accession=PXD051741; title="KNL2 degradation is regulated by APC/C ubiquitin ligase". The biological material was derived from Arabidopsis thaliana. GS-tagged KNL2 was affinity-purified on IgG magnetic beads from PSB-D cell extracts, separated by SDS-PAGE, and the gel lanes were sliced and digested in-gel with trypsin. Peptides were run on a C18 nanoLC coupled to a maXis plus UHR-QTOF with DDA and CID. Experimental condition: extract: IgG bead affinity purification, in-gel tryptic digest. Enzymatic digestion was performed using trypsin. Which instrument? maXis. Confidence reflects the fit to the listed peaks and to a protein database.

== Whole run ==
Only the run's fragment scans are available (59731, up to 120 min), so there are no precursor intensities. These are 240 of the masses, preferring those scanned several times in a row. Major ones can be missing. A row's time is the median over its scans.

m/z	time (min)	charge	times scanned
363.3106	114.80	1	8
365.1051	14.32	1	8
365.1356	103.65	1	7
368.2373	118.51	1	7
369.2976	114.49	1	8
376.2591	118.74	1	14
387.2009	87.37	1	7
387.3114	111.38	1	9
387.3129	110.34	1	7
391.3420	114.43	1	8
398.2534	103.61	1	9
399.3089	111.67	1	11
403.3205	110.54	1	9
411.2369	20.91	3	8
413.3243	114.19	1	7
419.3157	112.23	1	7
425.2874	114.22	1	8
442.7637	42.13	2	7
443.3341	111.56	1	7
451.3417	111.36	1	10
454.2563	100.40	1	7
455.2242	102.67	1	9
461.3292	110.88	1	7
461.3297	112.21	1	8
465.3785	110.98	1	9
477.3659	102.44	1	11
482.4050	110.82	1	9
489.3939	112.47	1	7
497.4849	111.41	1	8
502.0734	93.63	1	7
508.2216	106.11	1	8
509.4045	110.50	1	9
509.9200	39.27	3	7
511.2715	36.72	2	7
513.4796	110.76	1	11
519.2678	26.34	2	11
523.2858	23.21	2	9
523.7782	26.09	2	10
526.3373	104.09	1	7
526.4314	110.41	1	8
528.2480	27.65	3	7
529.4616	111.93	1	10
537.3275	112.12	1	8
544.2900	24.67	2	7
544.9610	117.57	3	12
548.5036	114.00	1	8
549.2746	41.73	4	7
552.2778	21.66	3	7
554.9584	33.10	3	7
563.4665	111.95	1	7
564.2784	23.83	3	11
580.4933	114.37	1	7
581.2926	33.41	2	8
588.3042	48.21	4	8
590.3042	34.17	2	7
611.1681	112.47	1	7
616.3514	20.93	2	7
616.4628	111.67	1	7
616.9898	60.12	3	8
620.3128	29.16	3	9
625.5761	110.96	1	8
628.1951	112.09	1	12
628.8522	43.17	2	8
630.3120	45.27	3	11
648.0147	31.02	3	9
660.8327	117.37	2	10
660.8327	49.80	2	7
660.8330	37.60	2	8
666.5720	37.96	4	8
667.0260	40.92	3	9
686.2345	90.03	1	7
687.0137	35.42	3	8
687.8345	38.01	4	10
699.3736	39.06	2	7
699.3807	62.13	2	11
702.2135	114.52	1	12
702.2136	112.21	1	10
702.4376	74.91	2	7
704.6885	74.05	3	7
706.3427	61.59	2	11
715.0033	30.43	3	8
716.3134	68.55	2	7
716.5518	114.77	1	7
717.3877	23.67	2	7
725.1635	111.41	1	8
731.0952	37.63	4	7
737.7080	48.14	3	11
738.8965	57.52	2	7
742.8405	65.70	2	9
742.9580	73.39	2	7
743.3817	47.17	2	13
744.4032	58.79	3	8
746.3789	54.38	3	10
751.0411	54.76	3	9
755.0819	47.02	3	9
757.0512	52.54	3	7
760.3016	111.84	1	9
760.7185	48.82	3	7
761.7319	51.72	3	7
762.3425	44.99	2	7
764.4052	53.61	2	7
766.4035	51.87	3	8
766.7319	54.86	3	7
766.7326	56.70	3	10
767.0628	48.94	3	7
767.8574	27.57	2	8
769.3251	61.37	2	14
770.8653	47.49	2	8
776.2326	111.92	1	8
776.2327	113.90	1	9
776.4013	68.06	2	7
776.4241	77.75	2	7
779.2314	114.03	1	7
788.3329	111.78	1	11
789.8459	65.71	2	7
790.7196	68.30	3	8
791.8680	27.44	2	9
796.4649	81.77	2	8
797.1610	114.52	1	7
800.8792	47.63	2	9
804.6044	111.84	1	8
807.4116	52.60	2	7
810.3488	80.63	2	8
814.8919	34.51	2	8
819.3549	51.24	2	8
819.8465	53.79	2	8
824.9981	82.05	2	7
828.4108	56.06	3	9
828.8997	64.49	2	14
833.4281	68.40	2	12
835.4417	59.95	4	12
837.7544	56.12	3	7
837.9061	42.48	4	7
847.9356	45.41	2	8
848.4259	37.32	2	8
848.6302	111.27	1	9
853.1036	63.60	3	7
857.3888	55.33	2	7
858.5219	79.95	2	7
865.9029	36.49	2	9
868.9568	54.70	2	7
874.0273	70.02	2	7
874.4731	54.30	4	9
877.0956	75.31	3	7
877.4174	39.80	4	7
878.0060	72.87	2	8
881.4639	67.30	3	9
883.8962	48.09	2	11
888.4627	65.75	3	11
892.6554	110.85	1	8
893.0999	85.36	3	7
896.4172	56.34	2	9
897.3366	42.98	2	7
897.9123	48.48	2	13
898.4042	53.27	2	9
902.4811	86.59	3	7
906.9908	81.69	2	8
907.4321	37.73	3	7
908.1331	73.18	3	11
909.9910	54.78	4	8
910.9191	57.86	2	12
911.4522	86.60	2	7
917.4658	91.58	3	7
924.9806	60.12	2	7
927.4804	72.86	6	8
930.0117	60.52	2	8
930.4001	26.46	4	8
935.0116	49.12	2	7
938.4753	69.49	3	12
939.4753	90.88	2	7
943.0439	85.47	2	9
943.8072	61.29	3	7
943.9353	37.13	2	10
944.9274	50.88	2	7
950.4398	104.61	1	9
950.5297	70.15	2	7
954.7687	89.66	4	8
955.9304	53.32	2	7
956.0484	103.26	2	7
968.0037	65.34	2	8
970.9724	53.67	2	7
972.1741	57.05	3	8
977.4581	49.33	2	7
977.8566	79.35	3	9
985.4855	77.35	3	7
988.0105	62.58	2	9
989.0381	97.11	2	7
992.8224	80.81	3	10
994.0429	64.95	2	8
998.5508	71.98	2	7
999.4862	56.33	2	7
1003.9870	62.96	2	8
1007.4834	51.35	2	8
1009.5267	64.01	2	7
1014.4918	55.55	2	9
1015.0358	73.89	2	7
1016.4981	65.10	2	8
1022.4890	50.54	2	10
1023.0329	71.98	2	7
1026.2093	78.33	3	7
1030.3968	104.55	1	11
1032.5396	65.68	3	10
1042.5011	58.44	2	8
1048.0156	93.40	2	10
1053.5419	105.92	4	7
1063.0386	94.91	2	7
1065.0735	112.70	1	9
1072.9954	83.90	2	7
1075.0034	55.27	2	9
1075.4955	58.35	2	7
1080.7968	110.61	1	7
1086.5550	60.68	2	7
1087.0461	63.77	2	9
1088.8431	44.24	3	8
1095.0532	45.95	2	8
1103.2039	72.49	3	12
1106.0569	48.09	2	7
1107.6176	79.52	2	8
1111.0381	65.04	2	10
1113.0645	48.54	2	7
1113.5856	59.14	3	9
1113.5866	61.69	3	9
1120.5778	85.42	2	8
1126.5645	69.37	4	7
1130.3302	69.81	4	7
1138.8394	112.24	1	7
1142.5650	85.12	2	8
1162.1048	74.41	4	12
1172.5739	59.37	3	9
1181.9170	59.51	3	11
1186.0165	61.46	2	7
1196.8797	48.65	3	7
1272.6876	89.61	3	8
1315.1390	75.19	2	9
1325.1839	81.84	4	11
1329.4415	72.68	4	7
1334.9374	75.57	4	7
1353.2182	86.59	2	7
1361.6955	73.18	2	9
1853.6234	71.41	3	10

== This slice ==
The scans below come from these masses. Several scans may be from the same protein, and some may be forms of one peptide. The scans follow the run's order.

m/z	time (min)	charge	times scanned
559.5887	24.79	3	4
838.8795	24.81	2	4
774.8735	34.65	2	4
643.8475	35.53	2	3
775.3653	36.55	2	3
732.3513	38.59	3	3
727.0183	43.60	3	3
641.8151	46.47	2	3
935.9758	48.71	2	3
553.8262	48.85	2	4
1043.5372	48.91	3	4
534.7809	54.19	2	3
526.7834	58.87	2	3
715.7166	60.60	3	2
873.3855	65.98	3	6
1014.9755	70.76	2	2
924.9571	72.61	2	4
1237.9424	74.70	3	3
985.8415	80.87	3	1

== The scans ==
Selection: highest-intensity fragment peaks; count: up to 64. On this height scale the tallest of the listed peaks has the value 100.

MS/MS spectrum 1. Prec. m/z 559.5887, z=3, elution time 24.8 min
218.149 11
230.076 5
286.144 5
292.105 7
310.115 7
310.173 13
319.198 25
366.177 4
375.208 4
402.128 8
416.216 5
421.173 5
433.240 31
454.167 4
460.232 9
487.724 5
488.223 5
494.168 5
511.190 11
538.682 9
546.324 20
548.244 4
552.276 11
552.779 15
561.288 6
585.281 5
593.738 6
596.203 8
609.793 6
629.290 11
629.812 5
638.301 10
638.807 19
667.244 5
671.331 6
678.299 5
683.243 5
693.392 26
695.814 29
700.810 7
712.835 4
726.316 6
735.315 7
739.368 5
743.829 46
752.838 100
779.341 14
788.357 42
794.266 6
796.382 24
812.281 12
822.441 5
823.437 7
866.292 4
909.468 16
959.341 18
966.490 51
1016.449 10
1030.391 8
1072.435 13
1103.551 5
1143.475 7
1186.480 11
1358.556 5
Assigned peaks:
218.15 y2
230.08 internal-ND
310.12 internal-GDH
319.20 y3
402.13 internal-NDGD
416.22 y4-17
421.17 internal-GSEF
433.24 y4
546.32 y5
552.28 y10(2+)
609.79 y11(2+)
629.29 y12-18(2+)
638.30 y12(2+)
693.39 y6
695.81 y13(2+)
743.83 y14-18(2+)
752.84 y14(2+)
779.34 y15-18(2+)
788.36 y15(2+)
822.44 y7
909.47 y8
966.49 y9
1103.55 y10
1358.56 b13
Leading candidate: TANDGDHGSEFLNTAK [near certain, 99%]
Protein: Kinetochore-associated protein KNL-2 homolog (KNL2, F4KCE9)

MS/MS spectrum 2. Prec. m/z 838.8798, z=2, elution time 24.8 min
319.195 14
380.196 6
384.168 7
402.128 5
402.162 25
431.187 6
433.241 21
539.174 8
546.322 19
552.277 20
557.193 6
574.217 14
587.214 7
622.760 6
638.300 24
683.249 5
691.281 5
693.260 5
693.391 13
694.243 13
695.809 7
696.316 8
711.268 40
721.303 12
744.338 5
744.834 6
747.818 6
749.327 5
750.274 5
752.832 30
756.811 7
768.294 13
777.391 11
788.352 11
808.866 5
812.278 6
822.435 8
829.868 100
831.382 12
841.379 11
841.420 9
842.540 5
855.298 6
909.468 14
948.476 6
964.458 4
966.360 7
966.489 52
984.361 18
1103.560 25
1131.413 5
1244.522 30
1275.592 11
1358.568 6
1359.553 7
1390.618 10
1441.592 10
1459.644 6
The same neutral mass as scan 1, at another charge and at about the same time. The peaks in common include scan 1's y8, y9, y10, y10(2+), y12(2+), y13(2+), y14(2+) and y15(2+).
Assigned peaks:
319.20 y3
402.16 b4
433.24 y4
546.32 y5
552.28 y10(2+)
574.22 b6
622.76 b12(2+)
638.30 y12(2+)
693.26 b7-18
693.39 y6
694.24 b7-17
695.81 y13(2+)
696.32 y13(2+) 13C
711.27 b7
721.30 b14-18(2+)
750.27 b8-18
752.83 y14(2+)
756.81 b15-18(2+)
768.29 b8
788.35 y15(2+)
822.44 y7
829.87 precursor-18(2+)
909.47 y8
948.48 y9-18
966.36 b10-18
966.49 y9
984.36 b10
1103.56 y10
1131.41 b11
1244.52 b12
1275.59 y12
1358.57 b13
1390.62 y13
1441.59 b14-18
Leading candidate: TANDGDHGSEFLNTAK [near certain, 99%]
Protein: Kinetochore-associated protein KNL-2 homolog (KNL2, F4KCE9)

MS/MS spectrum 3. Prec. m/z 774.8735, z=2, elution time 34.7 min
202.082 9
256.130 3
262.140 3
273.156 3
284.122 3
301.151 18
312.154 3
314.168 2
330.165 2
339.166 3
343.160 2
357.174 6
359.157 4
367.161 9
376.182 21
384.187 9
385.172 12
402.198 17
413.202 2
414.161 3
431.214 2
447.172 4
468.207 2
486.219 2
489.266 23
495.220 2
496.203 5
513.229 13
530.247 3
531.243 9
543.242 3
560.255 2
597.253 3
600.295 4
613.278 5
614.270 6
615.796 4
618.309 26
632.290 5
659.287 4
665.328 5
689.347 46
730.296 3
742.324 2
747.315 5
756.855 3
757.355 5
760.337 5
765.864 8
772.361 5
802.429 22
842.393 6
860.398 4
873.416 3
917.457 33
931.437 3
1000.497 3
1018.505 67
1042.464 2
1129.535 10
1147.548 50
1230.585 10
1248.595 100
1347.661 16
Assigned peaks:
202.08 b2
262.14 y2
273.16 a3
284.12 b3-17
301.15 b3
312.15 internal-VTE-18
330.17 internal-VTE
343.16 internal-IND
359.16 y3-17
376.18 y3
384.19 b4-18
385.17 b4-17
402.20 b4
431.21 internal-VTET
447.17 internal-TETD
489.27 y4
513.23 b5-18
531.24 b5
600.30 y5-18
615.80 y11-18(2+)
618.31 y5
632.29 b6
665.33 y12-18(2+)
689.35 y6
730.30 b7-17
747.32 b7
765.86 precursor-18(2+)
802.43 y7
842.39 b8-18
860.40 b8
917.46 y8
931.44 b9
1000.50 y9-18
1018.51 y9
1042.46 b10-18
1129.54 y10-18
1147.55 y10
1230.59 y11-18
1248.60 y11
1347.66 y12
Leading candidate: SNVTETDIAEINDK [near certain, 99%]
Protein: Kinetochore-associated protein KNL-2 homolog (KNL2, F4KCE9)

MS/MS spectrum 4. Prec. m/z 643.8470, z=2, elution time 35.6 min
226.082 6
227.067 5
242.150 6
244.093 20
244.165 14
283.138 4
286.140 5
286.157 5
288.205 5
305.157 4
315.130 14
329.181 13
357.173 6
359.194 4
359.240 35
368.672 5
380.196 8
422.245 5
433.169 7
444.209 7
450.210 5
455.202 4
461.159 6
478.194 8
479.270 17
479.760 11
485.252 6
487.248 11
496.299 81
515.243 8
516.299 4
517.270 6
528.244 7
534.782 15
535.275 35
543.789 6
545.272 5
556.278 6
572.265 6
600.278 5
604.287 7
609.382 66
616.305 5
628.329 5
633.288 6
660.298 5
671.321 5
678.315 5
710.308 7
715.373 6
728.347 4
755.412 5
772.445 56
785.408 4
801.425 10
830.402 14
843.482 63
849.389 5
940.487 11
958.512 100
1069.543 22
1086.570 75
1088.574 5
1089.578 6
Assigned peaks:
242.15 internal-IQ
244.09 internal-QD
288.21 y2
315.13 internal-QDA
329.18 b3
359.24 y3
422.25 y7(2+)
444.21 b4
478.19 internal-QDAY
479.27 y4-17
479.76 y8(2+)
485.25 internal-AYIH
487.25 a5
496.30 y4
515.24 b5
534.78 y9-18(2+)
535.28 y9-17(2+)
543.79 y9(2+)
609.38 y5
660.30 b6-18
678.32 b6
772.45 y6
843.48 y7
958.51 y8
1069.54 y9-17
1086.57 y9
Leading candidate: SIQDAYIHAIR [near certain, 99%]
Protein: Phospholipase D alpha 1 (PLDALPHA1, Q38882) (or a close relative)

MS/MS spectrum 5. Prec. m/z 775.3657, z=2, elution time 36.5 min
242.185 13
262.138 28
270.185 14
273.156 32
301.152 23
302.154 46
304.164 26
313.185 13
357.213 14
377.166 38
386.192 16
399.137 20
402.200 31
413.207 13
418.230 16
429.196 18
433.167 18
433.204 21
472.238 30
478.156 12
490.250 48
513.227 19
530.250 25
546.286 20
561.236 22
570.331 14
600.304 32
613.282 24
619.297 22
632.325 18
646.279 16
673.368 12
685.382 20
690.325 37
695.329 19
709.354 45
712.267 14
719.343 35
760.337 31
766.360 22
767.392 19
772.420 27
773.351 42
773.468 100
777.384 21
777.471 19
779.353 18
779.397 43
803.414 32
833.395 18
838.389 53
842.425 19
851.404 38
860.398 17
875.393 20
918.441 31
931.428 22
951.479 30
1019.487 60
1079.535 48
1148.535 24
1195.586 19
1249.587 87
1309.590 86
Relative to scan 3, this peptide measures about 0.98 Da heavier. Shared peaks include that scan's b3, b4, b8, b9 and y2. Moved by the same mass: that scan's y3 to 377.17, y4 to 490.25, y5 to 619.30, y6 to 690.33, y7 to 803.41.
Assigned peaks:
262.14 y2
273.16 a3
301.15 b3
377.17 y3
402.20 b4
429.20 internal-DIAE
472.24 y4-18
490.25 y4
513.23 b5-18
619.30 y5
690.33 y6
766.36 precursor-18(2+)
803.41 y7
860.40 b8
918.44 y8
931.43 b9
1019.49 y9
1148.54 y10
1249.59 y11
Leading candidate: SNVTETDIAEIN(+0.98)DK [near certain, 98%]
Protein: Kinetochore-associated protein KNL-2 homolog (KNL2, F4KCE9)

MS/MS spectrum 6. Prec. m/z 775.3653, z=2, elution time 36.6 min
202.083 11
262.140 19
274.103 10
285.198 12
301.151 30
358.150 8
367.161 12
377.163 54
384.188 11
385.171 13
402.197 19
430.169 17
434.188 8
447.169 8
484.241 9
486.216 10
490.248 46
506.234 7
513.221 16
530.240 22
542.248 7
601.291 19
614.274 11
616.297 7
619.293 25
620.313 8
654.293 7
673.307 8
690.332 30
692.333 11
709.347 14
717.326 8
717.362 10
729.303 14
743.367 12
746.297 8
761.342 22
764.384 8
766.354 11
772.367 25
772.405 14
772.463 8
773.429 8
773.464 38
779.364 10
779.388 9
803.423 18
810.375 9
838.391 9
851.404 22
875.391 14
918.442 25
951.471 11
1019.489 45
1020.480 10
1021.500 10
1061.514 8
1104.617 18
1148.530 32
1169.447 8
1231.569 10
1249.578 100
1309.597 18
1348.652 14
Same precursor as scan 5 and at about the same time. Recurring here: scan 5's y4, y5, y6, y7, y8, y9, y10 and y11.
Assigned peaks:
202.08 b2
262.14 y2
301.15 b3
377.16 y3
384.19 b4-18
385.17 b4-17
402.20 b4
447.17 internal-TETD
490.25 y4
601.29 y5-18
614.27 b6-18
616.30 y11-18(2+)
619.29 y5
673.31 y6-17
690.33 y6
729.30 b7-18
766.35 precursor-18(2+)
803.42 y7
918.44 y8
1019.49 y9
1148.53 y10
1231.57 y11-18
1249.58 y11
1348.65 y12
Leading candidate: SNVTETDIAEIN(+0.98)DK [near certain, 99%]
Protein: Kinetochore-associated protein KNL-2 homolog (KNL2, F4KCE9)

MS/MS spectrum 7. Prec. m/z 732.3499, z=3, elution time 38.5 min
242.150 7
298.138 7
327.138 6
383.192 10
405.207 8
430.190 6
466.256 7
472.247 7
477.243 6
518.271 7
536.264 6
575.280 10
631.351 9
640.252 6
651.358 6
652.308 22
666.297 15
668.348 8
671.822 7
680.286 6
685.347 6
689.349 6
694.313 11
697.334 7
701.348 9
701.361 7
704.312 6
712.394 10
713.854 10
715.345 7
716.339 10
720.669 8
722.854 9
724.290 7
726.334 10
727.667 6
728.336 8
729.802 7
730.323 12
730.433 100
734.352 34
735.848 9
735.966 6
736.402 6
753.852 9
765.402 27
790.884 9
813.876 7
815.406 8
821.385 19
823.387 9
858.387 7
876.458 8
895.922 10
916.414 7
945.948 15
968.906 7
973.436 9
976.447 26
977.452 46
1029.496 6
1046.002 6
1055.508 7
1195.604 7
Assigned peaks:
242.15 b2
405.21 b3
575.28 y9(2+)
689.35 b5
704.31 y11(2+)
716.34 b11(2+)
726.33 precursor-18(3+)
753.85 y12(2+)
813.88 y13-17(2+)
895.92 y14(2+)
977.45 y15(2+)
Leading candidate: LQYFHVEEDRNWNM(+15.99)GIK [very likely, 90%]
Protein: Phospholipase D alpha 1 (PLDALPHA1, Q38882)

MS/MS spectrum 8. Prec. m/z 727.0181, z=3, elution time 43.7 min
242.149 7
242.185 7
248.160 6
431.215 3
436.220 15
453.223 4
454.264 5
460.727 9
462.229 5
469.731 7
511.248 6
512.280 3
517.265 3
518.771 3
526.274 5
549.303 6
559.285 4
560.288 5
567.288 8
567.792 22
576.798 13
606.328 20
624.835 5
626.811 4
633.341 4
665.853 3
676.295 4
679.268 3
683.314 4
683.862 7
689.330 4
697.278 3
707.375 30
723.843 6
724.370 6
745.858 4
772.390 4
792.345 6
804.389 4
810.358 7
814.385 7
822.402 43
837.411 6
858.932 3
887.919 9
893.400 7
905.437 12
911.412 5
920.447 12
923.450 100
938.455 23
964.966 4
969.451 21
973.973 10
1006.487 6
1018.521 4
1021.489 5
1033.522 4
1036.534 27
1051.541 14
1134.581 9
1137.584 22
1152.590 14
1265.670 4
Relative to scan 7, the neutral mass is about 16.00 Da lighter. Recurring here: that scan's b2. Shifted by that mass, divided by the ion's charge: scan 7's y9(2+) to 567.29, y12(2+) to 745.86, y14(2+) to 887.92, y15(2+) to 969.45.
Assigned peaks:
242.15 b2
242.19 y2-18
567.29 y9(2+)
689.33 b5
745.86 y12(2+)
814.39 y13(2+)
887.92 y14(2+)
969.45 y15(2+)
1018.52 y8
Leading candidate: LQYFHVEEDRNWNMGIK [very likely, 90%]
Protein: Phospholipase D alpha 1 (PLDALPHA1, Q38882)

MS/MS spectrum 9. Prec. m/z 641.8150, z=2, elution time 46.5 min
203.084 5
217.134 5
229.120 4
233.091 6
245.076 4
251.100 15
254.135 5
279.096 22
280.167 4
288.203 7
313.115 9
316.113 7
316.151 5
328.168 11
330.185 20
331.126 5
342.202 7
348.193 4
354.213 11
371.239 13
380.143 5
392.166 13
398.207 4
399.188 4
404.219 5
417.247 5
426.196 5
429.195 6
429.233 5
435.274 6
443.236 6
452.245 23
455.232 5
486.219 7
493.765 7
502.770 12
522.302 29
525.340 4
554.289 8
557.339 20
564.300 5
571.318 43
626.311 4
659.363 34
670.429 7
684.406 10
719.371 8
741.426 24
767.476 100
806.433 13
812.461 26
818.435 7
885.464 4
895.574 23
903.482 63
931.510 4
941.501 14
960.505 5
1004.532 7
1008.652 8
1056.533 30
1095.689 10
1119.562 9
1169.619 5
Assigned peaks:
251.10 a2
279.10 b2
330.19 y5(2+)
348.19 internal-SLF
380.14 b3
435.27 y3
443.24 y7-18(2+)
452.25 y7(2+)
493.77 y8-18(2+)
502.77 y8(2+)
522.30 y4
659.36 y5
806.43 y6
885.46 y7-18
903.48 y7
1004.53 y8
1119.56 y9
Leading candidate: YDTPFHSLFR [near certain, 99%]
Protein: Phospholipase D alpha 1 (PLDALPHA1, Q38882) (or a close relative)

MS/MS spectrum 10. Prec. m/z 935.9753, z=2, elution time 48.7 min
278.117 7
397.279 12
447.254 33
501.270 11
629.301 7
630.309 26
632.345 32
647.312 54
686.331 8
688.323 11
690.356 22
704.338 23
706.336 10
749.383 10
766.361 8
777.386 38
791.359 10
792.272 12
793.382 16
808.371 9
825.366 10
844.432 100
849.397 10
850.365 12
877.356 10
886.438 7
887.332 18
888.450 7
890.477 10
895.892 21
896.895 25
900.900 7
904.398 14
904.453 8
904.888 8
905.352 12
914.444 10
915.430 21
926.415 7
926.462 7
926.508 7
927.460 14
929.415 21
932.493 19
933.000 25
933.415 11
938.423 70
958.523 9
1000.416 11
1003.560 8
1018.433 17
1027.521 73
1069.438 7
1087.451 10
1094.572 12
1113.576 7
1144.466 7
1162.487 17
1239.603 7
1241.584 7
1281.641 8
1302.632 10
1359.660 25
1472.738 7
Assigned peaks:
632.35 y5
688.32 b6-18
706.34 b6
749.38 a7
777.39 b7
844.43 y7
886.44 y15(2+)
914.44 b8
927.46 precursor-17(2+)
1027.52 b9
1094.57 y9
1239.60 b11
Leading candidate: VSLYQDAHIPDNFVPR [very likely, 90%]
Protein: Phospholipase D alpha 1 (PLDALPHA1, Q38882)
Probably co-isolated: IVALIGGPC(+57.02)TEGPGTIVSK (2+), giving b4 397.28, y13 1302.63, y14 1359.66, y15 1472.74

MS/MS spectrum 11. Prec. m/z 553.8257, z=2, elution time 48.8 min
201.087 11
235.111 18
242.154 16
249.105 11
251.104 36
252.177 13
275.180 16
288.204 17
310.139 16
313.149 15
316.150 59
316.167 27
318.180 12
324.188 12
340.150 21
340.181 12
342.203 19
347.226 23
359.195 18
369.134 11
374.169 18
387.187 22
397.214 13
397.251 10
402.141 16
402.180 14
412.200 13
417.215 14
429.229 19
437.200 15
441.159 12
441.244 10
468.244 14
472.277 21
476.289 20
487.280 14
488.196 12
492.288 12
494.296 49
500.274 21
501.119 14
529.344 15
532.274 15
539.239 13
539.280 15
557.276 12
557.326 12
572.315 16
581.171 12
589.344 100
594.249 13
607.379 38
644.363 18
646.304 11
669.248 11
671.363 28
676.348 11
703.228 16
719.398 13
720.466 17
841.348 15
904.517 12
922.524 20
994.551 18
Assigned peaks:
347.23 y3
359.20 a4
387.19 b4
472.28 a5
476.29 y4-18
494.30 y4
500.27 b5
607.38 y5
720.47 y6
904.52 y8-18
922.52 y8
Leading candidate: LASDIIFTVK [near certain, 99%]
Protein: Phospholipase D alpha 1 (PLDALPHA1, Q38882)

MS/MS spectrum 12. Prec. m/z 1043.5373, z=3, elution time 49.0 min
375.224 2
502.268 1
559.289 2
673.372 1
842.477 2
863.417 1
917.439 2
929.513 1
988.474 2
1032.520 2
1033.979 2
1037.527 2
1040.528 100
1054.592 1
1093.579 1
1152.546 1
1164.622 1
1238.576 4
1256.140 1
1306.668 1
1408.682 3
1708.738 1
Assigned peaks:
1037.53 precursor-18(3+)
1054.59 y10
1256.14 y24(2+)
1306.67 y25(2+)
Leading candidate: VTSASATGESLTSEQQN(+0.98)GLLVTTASPHSLLK [toss-up, 55%]; else something else [toss-up, 45%]
Protein: Kinetochore-associated protein KNL-2 homolog (KNL2, F4KCE9), if the peptide is right

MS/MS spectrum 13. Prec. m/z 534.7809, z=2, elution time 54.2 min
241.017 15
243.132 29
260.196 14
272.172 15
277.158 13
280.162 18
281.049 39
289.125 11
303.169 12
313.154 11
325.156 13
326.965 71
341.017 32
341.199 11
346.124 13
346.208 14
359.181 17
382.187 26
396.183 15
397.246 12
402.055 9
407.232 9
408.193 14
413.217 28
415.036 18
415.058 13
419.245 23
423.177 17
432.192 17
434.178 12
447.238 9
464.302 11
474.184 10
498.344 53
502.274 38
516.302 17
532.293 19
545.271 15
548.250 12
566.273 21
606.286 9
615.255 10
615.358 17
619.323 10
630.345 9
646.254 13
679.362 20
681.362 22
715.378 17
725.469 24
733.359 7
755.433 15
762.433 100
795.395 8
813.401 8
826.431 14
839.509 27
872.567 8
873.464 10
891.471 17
Assigned peaks:
243.13 b2
272.17 y2
419.25 y3
566.27 y4
679.36 y5
762.43 y6-64
826.43 y6
891.47 y7-64
Leading candidate: LEFLM(+15.99)FPR [very likely, 90%]
Protein: Glycine--tRNA ligase, mitochondrial 1 (At1g29880, O23627)

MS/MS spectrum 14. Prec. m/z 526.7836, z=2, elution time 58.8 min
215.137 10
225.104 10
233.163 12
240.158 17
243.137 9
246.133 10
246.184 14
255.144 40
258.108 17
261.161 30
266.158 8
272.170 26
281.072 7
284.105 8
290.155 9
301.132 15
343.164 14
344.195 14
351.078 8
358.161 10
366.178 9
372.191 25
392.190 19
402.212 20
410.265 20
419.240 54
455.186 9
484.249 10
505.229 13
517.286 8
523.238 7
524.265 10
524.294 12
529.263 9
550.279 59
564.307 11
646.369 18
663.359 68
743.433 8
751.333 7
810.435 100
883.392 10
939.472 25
Relative to scan 13, this peptide measures about 15.99 Da lighter. Recurring here: that scan's b2, y2 and y3. Shifted by that mass: scan 13's y4 to 550.28, y5 to 663.36, y6 to 810.44.
Assigned peaks:
215.14 a2
233.16 internal-FL-28
243.14 b2
255.14 y2-17
261.16 internal-FL
272.17 y2
372.19 b3-18
402.21 y3-17
419.24 y3
550.28 y4
663.36 y5
810.44 y6
939.47 y7
Leading candidate: LEFLMFPR [near certain, 98%]
Protein: Glycine--tRNA ligase, mitochondrial 1 (At1g29880, O23627)

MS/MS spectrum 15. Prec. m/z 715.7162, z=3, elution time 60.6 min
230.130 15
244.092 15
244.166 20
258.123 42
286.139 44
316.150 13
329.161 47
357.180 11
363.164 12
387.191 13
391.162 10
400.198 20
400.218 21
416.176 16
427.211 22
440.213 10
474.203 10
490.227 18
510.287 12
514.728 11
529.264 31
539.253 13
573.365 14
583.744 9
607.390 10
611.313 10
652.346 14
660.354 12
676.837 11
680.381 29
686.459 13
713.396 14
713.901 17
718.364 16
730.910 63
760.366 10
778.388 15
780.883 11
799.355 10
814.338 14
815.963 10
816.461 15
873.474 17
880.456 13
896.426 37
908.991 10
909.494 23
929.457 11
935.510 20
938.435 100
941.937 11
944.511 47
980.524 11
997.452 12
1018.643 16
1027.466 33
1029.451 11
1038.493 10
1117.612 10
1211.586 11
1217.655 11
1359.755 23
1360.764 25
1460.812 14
Assigned peaks:
230.13 a2
244.09 internal-ADG
244.17 y2
258.12 b2
286.14 internal-DGI
329.16 b3
400.20 b4
607.39 y5
680.38 y12(2+)
730.91 y13(2+)
815.96 y15(2+)
816.46 y15(2+) 13C
873.47 y16(2+)
908.99 y17(2+)
935.51 y18-18(2+)
944.51 y18(2+)
1018.64 y9
1359.76 y12
1360.76 y12 13C
1460.81 y13
Leading candidate: AWAADGITPEDINALHLIPK [very likely, 90%]
Protein: Phospholipase D alpha 1 (PLDALPHA1, Q38882)

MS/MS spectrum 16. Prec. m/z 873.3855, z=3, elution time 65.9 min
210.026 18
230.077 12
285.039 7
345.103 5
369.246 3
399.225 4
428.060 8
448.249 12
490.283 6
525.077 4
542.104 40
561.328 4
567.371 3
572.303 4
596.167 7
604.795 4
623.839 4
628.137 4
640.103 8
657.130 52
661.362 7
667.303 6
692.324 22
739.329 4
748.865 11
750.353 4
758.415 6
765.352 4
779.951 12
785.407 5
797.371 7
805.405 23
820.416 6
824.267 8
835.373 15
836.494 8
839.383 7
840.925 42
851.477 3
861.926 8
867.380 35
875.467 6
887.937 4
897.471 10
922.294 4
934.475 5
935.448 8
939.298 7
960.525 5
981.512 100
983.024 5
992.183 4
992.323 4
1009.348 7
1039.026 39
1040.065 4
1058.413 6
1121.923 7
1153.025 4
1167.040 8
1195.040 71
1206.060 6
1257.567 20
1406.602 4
Assigned peaks: no assignments
Leading candidate: no peptide assigned

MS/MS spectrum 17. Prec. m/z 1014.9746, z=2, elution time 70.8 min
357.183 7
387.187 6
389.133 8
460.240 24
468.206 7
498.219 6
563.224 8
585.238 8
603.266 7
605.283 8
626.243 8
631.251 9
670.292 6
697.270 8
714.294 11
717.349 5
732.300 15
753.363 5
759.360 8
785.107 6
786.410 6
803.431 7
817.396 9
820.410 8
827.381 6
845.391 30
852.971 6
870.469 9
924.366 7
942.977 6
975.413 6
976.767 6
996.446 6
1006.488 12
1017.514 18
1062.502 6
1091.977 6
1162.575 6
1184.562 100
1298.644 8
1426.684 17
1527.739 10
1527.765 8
Assigned peaks:
387.19 internal-GDIT
389.13 b4
460.24 y4
603.27 b6
714.29 b7-18
732.30 b7
817.40 a8
827.38 b8-18
845.39 b8
1184.56 y10
1426.68 y12
1527.74 y13
Leading candidate: SEGDITELPGFEFFPDTK [very likely, 90%]
Protein: Phospholipase D alpha 1 (PLDALPHA1, Q38882)

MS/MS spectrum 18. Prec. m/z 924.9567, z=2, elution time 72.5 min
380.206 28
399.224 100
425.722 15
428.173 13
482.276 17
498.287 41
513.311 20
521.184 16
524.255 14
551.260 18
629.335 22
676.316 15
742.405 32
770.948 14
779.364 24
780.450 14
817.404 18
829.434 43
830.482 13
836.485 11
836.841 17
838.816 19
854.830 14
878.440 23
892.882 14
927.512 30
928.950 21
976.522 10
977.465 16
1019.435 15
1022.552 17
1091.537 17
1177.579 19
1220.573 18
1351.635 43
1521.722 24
Assigned peaks:
399.22 b4
498.29 b5
629.34 b6
676.32 y12(2+)
742.41 y7
829.43 y8
976.52 y9
1091.54 y10
1220.57 y11
1351.64 y12
1521.72 y14
Leading candidate: DVLAVMEDFSPEQLGAK [near certain, 99%]
Protein: Glycine--tRNA ligase, mitochondrial 1 (At1g29880, O23627)

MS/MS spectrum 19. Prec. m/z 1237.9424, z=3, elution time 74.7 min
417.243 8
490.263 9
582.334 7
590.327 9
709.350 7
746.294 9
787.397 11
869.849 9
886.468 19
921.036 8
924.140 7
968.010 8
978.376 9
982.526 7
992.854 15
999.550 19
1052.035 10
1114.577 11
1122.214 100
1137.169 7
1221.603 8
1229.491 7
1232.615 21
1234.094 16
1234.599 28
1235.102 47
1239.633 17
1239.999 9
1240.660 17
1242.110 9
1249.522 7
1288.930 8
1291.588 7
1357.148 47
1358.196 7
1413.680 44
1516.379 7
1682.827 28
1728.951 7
Assigned peaks:
787.40 b7
886.47 b8
982.53 b9-17
999.55 b9
1114.58 b10
1122.21 y30(3+)
1357.15 y24(2+)
1682.83 b29(2+)
Leading candidate: AYIPVDQVIN(+0.98)GEEVDQWVEILDNDRNPIQGGSK [toss-up, 45%]; else something else [toss-up, 55%]
Protein: Phospholipase D alpha 1 (PLDALPHA1, Q38882), if the peptide is right

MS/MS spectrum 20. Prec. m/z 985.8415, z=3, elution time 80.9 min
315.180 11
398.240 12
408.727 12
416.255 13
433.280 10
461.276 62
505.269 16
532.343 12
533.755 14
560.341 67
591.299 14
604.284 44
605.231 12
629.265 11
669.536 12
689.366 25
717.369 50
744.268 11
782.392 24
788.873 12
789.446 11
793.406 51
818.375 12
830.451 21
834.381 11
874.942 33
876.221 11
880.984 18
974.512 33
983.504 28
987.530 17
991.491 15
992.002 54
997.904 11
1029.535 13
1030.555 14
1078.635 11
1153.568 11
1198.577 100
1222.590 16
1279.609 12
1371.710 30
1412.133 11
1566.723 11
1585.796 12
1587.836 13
Assigned peaks:
433.28 a4
461.28 b4
560.34 b5
604.28 y4
717.37 y5
793.41 y14(2+)
830.45 y6
974.51 b8
991.49 y18(2+)
1029.54 y8
1198.58 y21(2+)
1585.80 y14
Leading candidate: VYVVVPMWPEGLPESGSVQAILDWQR [very likely, 90%]
Protein: Phospholipase D alpha 1 (PLDALPHA1, Q38882)

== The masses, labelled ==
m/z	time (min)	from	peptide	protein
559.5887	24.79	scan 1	TANDGDHGSEFLNTAK	KNL2
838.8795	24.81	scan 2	TANDGDHGSEFLNTAK	KNL2
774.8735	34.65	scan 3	SNVTETDIAEINDK	KNL2
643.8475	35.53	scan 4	SIQDAYIHAIR	PLDALPHA1 (or a close relative)
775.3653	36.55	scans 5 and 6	SNVTETDIAEIN(+0.98)DK	KNL2
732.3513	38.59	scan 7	LQYFHVEEDRNWNM(+15.99)GIK	PLDALPHA1
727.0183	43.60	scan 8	LQYFHVEEDRNWNMGIK	PLDALPHA1
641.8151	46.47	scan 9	YDTPFHSLFR	PLDALPHA1 (or a close relative)
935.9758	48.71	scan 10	VSLYQDAHIPDNFVPR	PLDALPHA1
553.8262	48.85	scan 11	LASDIIFTVK	PLDALPHA1
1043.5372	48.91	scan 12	VTSASATGESLTSEQQN(+0.98)GLLVTTASPHSLLK (uncertain)	KNL2, if the peptide is right
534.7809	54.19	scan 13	LEFLM(+15.99)FPR	At1g29880
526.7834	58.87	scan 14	LEFLMFPR	At1g29880
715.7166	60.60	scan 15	AWAADGITPEDINALHLIPK	PLDALPHA1
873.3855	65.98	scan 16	not assigned	-
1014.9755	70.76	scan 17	SEGDITELPGFEFFPDTK	PLDALPHA1
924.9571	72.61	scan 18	DVLAVMEDFSPEQLGAK	At1g29880
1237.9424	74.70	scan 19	AYIPVDQVIN(+0.98)GEEVDQWVEILDNDRNPIQGGSK (only a guess)	PLDALPHA1, if the peptide is right
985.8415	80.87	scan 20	VYVVVPMWPEGLPESGSVQAILDWQR	PLDALPHA1

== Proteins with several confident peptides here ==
- Scans 1, 2, 3, 5 and 6: 2 peptides of Kinetochore-associated protein KNL-2 homolog (KNL2, F4KCE9). These scans cover residues 162-175 and 207-222 of its 598 residues. Scan 12 may belong here too.
- Scans 4, 7, 8, 9, 10, 11, 15, 17 and 20: 8 peptides of Phospholipase D alpha 1 (PLDALPHA1, Q38882). These scans cover residues 87-96, 146-162, 182-197, 367-376, 501-511, 530-549, 567-592 and 776-793 of its 810 residues. 2 of the peptides could also come from a close relative. Scan 19 may belong here too.
- Scans 13, 14 and 18: 2 peptides of Glycine--tRNA ligase, mitochondrial 1 (At1g29880, O23627). These scans cover residues 238-254 and 368-375 of its 729 residues.